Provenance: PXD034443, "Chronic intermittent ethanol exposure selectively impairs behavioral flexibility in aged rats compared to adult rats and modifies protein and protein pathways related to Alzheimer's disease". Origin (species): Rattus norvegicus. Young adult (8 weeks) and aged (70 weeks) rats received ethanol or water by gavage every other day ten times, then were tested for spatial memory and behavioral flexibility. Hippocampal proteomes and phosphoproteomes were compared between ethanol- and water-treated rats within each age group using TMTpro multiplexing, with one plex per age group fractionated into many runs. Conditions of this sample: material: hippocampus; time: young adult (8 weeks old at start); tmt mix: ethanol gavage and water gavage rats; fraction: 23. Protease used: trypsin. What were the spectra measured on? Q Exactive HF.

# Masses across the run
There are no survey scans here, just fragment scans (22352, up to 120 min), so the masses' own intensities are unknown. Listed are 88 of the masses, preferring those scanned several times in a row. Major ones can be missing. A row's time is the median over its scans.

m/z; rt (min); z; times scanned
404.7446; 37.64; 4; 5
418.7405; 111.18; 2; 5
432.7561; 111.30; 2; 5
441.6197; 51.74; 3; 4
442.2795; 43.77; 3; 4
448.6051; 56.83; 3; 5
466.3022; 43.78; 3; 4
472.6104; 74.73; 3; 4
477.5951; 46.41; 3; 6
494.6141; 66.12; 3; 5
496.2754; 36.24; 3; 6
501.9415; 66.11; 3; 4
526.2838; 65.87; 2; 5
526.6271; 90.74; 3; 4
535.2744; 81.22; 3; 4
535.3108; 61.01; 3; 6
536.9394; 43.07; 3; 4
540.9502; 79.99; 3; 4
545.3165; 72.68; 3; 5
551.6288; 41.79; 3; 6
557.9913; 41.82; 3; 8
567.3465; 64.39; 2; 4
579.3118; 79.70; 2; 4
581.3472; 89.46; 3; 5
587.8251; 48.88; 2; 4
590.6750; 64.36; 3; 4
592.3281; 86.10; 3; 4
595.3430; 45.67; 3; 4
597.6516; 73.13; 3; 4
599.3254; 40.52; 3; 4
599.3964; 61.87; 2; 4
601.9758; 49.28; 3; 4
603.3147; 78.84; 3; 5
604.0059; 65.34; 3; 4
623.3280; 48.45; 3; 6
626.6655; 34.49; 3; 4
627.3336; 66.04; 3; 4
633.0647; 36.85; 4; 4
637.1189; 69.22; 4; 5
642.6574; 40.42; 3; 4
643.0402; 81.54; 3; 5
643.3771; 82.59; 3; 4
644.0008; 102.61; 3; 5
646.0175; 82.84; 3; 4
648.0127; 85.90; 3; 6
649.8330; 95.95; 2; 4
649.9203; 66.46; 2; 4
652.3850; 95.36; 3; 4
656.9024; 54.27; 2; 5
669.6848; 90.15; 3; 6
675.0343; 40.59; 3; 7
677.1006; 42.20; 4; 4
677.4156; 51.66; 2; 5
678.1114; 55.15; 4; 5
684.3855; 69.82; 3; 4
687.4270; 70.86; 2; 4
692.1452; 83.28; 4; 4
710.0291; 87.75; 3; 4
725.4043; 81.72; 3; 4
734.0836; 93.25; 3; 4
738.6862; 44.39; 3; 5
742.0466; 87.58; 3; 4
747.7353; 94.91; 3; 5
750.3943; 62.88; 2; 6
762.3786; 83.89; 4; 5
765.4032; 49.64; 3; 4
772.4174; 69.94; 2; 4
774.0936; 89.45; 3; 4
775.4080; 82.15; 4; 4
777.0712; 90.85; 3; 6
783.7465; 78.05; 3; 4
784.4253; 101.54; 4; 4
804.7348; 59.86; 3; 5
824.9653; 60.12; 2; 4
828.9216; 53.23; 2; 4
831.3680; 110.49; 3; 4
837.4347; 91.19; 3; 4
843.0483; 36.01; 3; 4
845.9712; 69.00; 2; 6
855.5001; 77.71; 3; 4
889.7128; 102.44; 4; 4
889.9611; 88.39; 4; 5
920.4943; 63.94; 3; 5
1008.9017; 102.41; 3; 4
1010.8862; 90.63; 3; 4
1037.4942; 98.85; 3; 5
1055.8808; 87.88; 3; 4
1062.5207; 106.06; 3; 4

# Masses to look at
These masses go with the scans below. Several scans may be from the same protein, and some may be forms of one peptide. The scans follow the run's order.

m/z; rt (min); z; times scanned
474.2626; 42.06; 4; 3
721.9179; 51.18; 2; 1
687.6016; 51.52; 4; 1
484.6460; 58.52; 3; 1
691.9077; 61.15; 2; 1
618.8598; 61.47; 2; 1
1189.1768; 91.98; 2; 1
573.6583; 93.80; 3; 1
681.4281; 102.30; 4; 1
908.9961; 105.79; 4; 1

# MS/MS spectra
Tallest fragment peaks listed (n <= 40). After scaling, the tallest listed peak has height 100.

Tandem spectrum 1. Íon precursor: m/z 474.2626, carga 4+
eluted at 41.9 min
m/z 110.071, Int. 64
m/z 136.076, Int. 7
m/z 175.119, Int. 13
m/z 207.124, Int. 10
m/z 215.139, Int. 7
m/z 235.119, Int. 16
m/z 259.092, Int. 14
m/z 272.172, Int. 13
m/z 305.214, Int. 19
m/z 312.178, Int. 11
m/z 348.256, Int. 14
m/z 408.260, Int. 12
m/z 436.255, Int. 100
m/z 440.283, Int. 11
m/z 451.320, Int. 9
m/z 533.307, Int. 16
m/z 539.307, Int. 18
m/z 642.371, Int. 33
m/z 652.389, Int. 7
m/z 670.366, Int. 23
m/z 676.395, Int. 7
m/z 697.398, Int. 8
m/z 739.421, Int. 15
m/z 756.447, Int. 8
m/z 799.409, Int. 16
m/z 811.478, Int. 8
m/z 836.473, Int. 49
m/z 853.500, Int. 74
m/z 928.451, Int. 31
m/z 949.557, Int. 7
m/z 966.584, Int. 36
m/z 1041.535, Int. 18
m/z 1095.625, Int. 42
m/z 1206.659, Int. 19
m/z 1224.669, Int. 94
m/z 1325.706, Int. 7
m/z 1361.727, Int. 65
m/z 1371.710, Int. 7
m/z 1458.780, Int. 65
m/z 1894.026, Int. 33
Matches: {"(+304.21)-MPHEELPSLQRPR": "99%"}
Source protein: IQ motif containing GTPase activating protein 2 (Iqgap2, A0A8I6AM38)
Ions assigned:
- y1, 175.119
- y2, 272.172
- y6, 756.447
- y7, 853.500
- y8, 966.584
- y9, 1095.625
- y10, 1224.669
- y11, 1361.727
- y12, 1458.780
- b1, 436.255
- b2, 533.307
- b3, 670.366
- b4, 799.409
- b5, 928.451
- b6, 1041.535
- y4-17, 539.307
- y5-17, 652.389
- y6-17, 739.421
- y7-17, 836.473
- y8-17, 949.557
- y10-18, 1206.659
- a1, 408.260
- a3, 642.371
- p, 1894.026
- int PH-28, 207.124
- int PH, 235.119
- int EE, 259.092
- immonium H, 110.071
- whole tag, 305.214

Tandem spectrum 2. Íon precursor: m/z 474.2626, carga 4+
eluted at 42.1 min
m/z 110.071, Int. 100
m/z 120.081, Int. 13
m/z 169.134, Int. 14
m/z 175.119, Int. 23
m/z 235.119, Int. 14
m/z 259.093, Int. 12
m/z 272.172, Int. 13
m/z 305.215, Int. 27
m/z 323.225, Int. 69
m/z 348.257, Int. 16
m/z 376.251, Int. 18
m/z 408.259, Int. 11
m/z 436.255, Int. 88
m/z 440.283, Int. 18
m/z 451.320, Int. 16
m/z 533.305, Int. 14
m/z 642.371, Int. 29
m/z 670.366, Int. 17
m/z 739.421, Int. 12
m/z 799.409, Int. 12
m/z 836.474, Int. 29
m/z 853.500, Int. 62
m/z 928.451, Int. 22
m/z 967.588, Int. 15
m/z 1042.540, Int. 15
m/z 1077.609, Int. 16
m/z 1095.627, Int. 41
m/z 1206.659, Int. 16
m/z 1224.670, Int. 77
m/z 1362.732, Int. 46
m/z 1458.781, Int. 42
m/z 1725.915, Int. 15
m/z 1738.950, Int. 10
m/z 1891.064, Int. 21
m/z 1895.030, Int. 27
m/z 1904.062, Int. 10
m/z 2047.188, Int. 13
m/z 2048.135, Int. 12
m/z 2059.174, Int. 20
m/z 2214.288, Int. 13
The same precursor as scan 1 and at about the same time. Recurring here: that scan's b4, b5, y1, y2, y7, y9, y10 and y12.
Matches: {"(+304.21)-MPHEELPSLQRPR": "99%"}
Source protein: IQ motif containing GTPase activating protein 2 (Iqgap2, A0A8I6AM38)
Ions assigned:
- y1, 175.119
- y2, 272.172
- y7, 853.500
- y9, 1095.627
- y10, 1224.670
- y12, 1458.781
- b1, 436.255
- b2, 533.305
- b3, 670.366
- b4, 799.409
- b5, 928.451
- y6-17, 739.421
- y7-17, 836.474
- y9-18, 1077.609
- y10-18, 1206.659
- a1, 408.259
- a3, 642.371
- int PH, 235.119
- int EE, 259.093
- immonium H, 110.071
- whole tag, 305.215

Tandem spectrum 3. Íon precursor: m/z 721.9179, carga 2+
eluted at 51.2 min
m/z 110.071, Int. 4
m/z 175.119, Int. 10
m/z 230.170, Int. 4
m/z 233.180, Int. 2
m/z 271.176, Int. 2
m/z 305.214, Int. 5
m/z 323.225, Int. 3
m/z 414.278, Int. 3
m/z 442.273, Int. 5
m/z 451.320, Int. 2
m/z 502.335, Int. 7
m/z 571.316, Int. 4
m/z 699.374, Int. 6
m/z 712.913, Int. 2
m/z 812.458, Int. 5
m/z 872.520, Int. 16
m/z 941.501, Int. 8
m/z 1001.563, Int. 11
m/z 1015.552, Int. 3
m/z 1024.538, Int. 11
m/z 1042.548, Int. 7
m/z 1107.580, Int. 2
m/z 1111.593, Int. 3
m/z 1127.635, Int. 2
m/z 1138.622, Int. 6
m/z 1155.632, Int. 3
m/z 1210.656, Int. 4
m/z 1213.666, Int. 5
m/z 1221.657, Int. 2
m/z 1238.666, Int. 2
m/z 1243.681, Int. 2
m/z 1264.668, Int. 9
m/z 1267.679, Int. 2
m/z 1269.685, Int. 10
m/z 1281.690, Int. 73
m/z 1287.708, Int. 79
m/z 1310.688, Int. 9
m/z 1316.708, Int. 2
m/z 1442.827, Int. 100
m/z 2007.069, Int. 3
Matches: {"(+304.21)-HEGALETLLR": "99%"}
Source protein: Programmed cell death 6-interacting protein (Pdcd6ip, Q9QZA2)
Ions assigned:
- y1, 175.119
- y4, 502.335
- y8, 872.520
- y9, 1001.563
- b1, 442.273
- b2, 571.316
- b4, 699.374
- b5, 812.458
- b6, 941.501
- b7, 1042.548
- b8, 1155.632
- y2-17, 271.176
- b7-18, 1024.538
- a1, 414.278
- a8, 1127.635
- p-18^2, 712.913
- p, 1442.827
- immonium H, 110.071
- whole tag, 305.214

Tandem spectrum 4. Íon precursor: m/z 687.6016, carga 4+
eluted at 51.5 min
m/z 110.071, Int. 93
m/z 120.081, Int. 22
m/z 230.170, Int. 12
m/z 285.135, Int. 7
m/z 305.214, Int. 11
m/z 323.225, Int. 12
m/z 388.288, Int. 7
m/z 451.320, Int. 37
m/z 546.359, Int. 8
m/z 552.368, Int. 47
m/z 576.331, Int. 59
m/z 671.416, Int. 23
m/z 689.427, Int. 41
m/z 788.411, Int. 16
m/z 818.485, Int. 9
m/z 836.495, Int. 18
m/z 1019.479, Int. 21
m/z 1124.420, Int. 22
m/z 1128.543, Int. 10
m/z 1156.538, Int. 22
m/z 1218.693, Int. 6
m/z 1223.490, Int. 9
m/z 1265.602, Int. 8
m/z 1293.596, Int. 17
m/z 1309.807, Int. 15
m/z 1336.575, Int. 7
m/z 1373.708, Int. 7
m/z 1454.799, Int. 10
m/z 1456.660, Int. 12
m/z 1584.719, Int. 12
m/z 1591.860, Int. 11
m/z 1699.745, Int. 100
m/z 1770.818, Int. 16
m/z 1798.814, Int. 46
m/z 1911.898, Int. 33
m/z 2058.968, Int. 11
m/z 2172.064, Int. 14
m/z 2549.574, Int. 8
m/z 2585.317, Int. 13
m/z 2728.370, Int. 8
Matches: {"(+304.21)-GVDPDC(+57.02)AHHYQDVLFHTK(+304.21)": "99%"}
Source protein: IQ motif containing GTPase activating protein 2 (Iqgap2, A0A8I6AM38)
Ions assigned:
- y1, 451.320
- y2, 552.368
- y3, 689.427
- y4, 836.495
- y9, 1454.799
- y10, 1591.860
- y15, 2172.064
- b3, 576.331
- b5, 788.411
- b7, 1019.479
- b8, 1156.538
- b9, 1293.596
- b10, 1456.660
- b11, 1584.719
- b12, 1699.745
- b13, 1798.814
- b14, 1911.898
- b15, 2058.968
- y3-18, 671.416
- y4-18, 818.485
- a8, 1128.543
- a9, 1265.602
- a13, 1770.818
- int FH, 285.135
- immonium H, 110.071
- immonium F, 120.081
- whole tag, 305.214

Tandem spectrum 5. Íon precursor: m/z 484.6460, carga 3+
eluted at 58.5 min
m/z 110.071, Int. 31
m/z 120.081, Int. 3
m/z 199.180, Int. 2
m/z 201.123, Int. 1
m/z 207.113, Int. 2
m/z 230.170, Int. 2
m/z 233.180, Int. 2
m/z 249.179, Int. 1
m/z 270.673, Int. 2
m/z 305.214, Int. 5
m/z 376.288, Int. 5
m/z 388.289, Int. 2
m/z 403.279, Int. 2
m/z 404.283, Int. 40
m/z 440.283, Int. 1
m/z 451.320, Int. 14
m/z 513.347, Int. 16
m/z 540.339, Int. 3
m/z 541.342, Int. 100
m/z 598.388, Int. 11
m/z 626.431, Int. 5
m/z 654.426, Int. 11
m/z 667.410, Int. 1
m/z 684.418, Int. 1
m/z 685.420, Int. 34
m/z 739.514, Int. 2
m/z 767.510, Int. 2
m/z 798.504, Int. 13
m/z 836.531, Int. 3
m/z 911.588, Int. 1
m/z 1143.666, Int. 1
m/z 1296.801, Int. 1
Matches: {"(+304.21)-VHIISFK(+304.21)": "99%"}
Source protein: Glycine amidinotransferase, mitochondrial (Gatm, P50442)
Ions assigned:
- y1, 451.320
- y2, 598.388
- y3, 685.420
- y4, 798.504
- y5, 911.588
- b1, 404.283
- b2, 541.342
- b3, 654.426
- b4, 767.510
- y3-18, 667.410
- b5-18, 836.531
- a1, 376.288
- a2, 513.347
- a3, 626.431
- a4, 739.514
- int IS, 201.123
- immonium H, 110.071
- immonium F, 120.081
- whole tag, 305.214

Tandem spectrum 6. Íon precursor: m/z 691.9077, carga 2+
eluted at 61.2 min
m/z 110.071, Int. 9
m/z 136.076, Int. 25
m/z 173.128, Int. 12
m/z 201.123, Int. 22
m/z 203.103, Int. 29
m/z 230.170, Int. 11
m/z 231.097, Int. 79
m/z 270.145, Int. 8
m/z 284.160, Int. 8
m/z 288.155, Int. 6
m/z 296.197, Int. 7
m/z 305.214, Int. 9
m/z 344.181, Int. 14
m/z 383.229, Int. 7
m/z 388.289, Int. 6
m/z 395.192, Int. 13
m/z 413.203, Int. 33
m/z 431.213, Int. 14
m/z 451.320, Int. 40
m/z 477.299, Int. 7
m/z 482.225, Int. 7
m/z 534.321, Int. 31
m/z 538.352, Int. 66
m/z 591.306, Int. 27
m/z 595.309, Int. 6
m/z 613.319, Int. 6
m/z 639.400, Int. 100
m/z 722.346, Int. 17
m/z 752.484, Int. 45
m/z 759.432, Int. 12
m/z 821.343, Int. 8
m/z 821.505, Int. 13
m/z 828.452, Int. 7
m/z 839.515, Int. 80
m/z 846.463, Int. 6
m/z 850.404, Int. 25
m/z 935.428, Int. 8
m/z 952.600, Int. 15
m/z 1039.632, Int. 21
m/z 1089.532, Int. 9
Matches: {"TEISLSLTSK(+304.21)": "99%"}
Source protein: IQ motif containing GTPase activating protein 2 (Iqgap2, A0A8I6AM38)
Ions assigned:
- y1, 451.320
- y2, 538.352
- y3, 639.400
- y4, 752.484
- y5, 839.515
- y6, 952.600
- y7, 1039.632
- b2, 231.097
- b3, 344.181
- b4, 431.213
- y5-18, 821.505
- b4-18, 413.203
- b6-18, 613.319
- a2, 203.103
- int IS-28, 173.128
- int IS, 201.123
- int SLS-18, 270.145
- int SLS, 288.155
- whole tag, 305.214

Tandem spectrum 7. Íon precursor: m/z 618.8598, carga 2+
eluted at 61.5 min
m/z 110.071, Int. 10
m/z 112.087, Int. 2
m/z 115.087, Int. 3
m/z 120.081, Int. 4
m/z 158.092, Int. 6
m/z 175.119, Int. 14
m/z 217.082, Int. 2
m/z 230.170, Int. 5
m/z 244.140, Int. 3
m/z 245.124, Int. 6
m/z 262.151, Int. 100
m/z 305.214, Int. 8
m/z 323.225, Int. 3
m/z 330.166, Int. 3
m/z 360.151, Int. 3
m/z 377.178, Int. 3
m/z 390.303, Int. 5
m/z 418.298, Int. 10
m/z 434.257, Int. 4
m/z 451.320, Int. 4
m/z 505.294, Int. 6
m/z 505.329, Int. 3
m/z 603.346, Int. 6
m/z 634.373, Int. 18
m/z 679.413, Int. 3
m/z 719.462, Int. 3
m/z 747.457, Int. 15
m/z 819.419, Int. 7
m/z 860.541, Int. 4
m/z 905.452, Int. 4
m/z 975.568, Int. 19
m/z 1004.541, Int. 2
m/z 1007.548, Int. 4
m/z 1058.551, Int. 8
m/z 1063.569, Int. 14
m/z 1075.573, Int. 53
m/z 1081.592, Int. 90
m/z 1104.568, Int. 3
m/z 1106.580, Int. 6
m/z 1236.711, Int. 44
Matches: {"(+304.21)-ISEIIDSR": "99%"}
Source protein: Phosphatidylinositol 3-kinase regulatory subunit alpha (Pik3r1, Q63787)
Ions assigned:
- y1, 175.119
- y2, 262.151
- y3, 377.178
- y5, 603.346
- y7, 819.419
- b1, 418.298
- b2, 505.329
- b3, 634.373
- b4, 747.457
- b5, 860.541
- b6, 975.568
- y1-17, 158.092
- y2-18, 244.140
- y2-17, 245.124
- y3-17, 360.151
- a1, 390.303
- a4, 719.462
- p, 1236.711
- int SE, 217.082
- int SEI, 330.166
- immonium R-17, 112.087
- whole tag, 305.214

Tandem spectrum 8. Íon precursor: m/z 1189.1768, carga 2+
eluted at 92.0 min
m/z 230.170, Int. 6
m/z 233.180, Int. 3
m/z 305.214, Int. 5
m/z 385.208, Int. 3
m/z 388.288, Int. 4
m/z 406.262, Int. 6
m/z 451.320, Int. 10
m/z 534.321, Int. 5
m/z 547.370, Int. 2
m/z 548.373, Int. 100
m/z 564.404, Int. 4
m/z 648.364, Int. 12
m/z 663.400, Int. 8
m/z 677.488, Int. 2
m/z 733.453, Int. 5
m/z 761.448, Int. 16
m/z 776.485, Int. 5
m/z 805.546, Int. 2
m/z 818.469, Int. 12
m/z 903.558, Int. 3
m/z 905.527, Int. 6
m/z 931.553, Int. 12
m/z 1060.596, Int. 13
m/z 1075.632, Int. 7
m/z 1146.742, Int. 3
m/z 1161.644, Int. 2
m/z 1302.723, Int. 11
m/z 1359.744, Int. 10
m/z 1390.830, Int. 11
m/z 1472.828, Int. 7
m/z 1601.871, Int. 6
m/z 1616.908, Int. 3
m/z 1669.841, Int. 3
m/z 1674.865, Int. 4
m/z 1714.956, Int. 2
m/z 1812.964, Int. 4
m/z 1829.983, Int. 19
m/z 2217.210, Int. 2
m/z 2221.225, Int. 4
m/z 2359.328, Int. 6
Matches: {"(+304.21)-TQNLGLEELGIELDPK(+304.21)": "99%"}
Source protein: Dihydrolipoyl dehydrogenase, mitochondrial (Dld, Q6P6R2)
Ions assigned:
- y1, 451.320
- y2, 548.373
- y3, 663.400
- y4, 776.485
- y5, 905.527
- y7, 1075.632
- y12, 1616.908
- b1, 406.262
- b2, 534.321
- b3, 648.364
- b4, 761.448
- b5, 818.469
- b6, 931.553
- b7, 1060.596
- b9, 1302.723
- b10, 1359.744
- b11, 1472.828
- b12, 1601.871
- b13, 1714.956
- b14, 1829.983
- b14-17, 1812.964
- a4, 733.453
- a6, 903.558
- whole tag, 305.214

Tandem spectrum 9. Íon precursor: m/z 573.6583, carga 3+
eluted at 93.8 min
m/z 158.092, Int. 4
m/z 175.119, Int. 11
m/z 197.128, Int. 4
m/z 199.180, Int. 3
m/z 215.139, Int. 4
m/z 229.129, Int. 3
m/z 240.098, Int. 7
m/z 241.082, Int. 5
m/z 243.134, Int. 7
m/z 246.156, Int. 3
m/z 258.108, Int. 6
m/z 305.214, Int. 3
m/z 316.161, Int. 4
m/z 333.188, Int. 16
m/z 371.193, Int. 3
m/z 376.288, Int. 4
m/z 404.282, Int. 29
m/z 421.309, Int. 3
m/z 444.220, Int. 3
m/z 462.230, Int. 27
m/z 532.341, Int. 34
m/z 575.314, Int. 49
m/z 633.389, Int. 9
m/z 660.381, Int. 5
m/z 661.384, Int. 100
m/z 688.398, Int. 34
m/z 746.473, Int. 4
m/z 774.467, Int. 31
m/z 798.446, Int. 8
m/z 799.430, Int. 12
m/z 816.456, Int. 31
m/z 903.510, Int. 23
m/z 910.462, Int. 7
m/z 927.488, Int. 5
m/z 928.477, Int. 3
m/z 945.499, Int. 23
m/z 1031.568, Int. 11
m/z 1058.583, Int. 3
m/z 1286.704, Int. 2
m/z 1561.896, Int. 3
Matches: {"(+304.21)-VQELEQLIESAR": "99%"}
Source protein: Small G protein signaling modulator 1 (Sgsm1, A0A8I6A6E1)
Ions assigned:
- y1, 175.119
- y2, 246.156
- y3, 333.188
- y4, 462.230
- y5, 575.314
- y6, 688.398
- y7, 816.456
- y8, 945.499
- y9, 1058.583
- b1, 404.282
- b2, 532.341
- b3, 661.384
- b4, 774.467
- b5, 903.510
- b6, 1031.568
- y1-17, 158.092
- y2-17, 229.129
- y3-17, 316.161
- y4-18, 444.220
- y7-18, 798.446
- y7-17, 799.430
- y8-18, 927.488
- y8-17, 928.477
- a1, 376.288
- a3, 633.389
- a4, 746.473
- int EL-28, 215.139
- int QE-18, 240.098
- int EL, 243.134
- int QE, 258.108
- int QEL, 371.193
- whole tag, 305.214

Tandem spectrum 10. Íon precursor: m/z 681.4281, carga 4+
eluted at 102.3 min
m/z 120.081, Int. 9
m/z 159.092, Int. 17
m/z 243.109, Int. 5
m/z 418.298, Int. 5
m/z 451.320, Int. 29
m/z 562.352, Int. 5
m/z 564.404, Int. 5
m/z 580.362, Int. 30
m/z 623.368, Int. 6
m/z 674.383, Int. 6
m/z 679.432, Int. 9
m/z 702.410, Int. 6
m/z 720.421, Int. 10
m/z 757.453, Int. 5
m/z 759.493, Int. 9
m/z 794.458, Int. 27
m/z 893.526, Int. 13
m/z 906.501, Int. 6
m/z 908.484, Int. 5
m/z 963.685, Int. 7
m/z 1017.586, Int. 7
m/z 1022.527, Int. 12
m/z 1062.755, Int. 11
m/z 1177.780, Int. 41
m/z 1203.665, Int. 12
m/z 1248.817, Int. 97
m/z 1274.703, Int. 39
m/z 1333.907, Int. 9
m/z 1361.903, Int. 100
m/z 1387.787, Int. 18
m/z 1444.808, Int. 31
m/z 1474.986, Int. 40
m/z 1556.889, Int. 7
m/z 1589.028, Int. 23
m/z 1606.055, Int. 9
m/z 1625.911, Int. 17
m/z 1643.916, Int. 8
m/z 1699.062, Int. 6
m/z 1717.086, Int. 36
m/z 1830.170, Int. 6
Matches: {"(+304.21)-K(+304.21)LLVDAILNQLVDVEK(+304.21)": "98%"}
Source protein: Ufm1-specific protease 2 (Ufsp2, Q5XIB4)
Ions assigned:
- y1, 451.320
- y2, 580.362
- y3, 679.432
- y4, 794.458
- y5, 893.526
- b3, 963.685
- b4, 1062.755
- b5, 1177.780
- b6, 1248.817
- b7, 1361.903
- b8, 1474.986
- b9, 1589.028
- b10, 1717.086
- b11, 1830.170
- y2-18, 562.352
- y12-17, 1643.916
- b10-18, 1699.062
- a7, 1333.907
- int NQ, 243.109
Looks chimeric with: (+304.21)-LGASSWLNSFLELSGR, charge 3, m/z 681.04; its peaks: y6 674.383, b5 720.421, b6 906.501, y8 908.484, y9 1022.527

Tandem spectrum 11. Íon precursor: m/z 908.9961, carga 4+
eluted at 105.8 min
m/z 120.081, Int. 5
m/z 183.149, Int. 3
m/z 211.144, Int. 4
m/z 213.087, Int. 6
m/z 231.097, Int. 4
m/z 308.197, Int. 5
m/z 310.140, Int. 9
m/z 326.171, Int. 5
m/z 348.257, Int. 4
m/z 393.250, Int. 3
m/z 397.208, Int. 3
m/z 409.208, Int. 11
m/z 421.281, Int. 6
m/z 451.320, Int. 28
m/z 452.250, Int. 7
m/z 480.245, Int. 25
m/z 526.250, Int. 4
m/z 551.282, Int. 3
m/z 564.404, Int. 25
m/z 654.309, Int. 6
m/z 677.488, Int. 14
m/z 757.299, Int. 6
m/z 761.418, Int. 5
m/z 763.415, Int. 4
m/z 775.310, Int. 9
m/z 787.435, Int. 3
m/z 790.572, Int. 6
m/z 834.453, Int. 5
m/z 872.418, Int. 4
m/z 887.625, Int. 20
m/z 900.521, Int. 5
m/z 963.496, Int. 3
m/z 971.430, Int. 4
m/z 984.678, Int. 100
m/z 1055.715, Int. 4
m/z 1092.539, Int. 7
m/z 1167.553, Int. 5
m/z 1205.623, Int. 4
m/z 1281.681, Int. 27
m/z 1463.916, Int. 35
Matches: {"TEADTEQPVLTLPDLAEQFAPPDVAPPLLIK(+304.21)": "90%"}
Source protein: Phosphatidylinositol 3-kinase regulatory subunit alpha (Pik3r1, Q63787)
Ions assigned:
- y1, 451.320
- y2, 564.404
- y3, 677.488
- y4, 790.572
- y5, 887.625
- y6, 984.678
- y7, 1055.715
- y11, 1463.916
- b2, 231.097
- b7, 775.310
- b9, 971.430
- b2-18, 213.087
- b7-18, 757.299
- b11-18, 1167.553
- int LP-28, 183.149
- int LP, 211.144
- int PPL, 308.197
- int PPD, 310.140
- int LPD, 326.171
- int PDLA, 397.208
- int PPDV, 409.208
- int PPLL, 421.281
- int PPDVA, 480.245
- int PDLAE, 526.250
- int PDLAEQ, 654.309
- immonium F, 120.081

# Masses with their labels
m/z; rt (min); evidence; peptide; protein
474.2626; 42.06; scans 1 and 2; (+304.21)-MPHEELPSLQRPR; Iqgap2
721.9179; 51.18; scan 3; (+304.21)-HEGALETLLR; Pdcd6ip
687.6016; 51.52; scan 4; (+304.21)-GVDPDC(+57.02)AHHYQDVLFHTK(+304.21); Iqgap2
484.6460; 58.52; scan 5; (+304.21)-VHIISFK(+304.21); Gatm
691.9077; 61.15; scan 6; TEISLSLTSK(+304.21); Iqgap2
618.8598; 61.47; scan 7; (+304.21)-ISEIIDSR; Pik3r1
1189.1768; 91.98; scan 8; (+304.21)-TQNLGLEELGIELDPK(+304.21); Dld
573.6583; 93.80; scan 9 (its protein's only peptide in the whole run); (+304.21)-VQELEQLIESAR; Sgsm1 (rests on one peptide)
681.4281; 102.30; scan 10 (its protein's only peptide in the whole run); (+304.21)-K(+304.21)LLVDAILNQLVDVEK(+304.21); Ufsp2 (rests on one peptide)
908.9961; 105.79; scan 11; TEADTEQPVLTLPDLAEQFAPPDVAPPLLIK(+304.21); Pik3r1

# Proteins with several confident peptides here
- Scans 1, 2, 4 and 6: 3 peptides of IQ motif containing GTPase activating protein 2 (Iqgap2, A0A8I6AM38). These scans cover residues 1-13, 485-502 and 1276-1285 of its 1575 residues.
- Scans 7 and 11: 2 peptides of Phosphatidylinositol 3-kinase regulatory subunit alpha (Pik3r1, Q63787). These scans cover residues 104-134 and 535-542 of its 724 residues.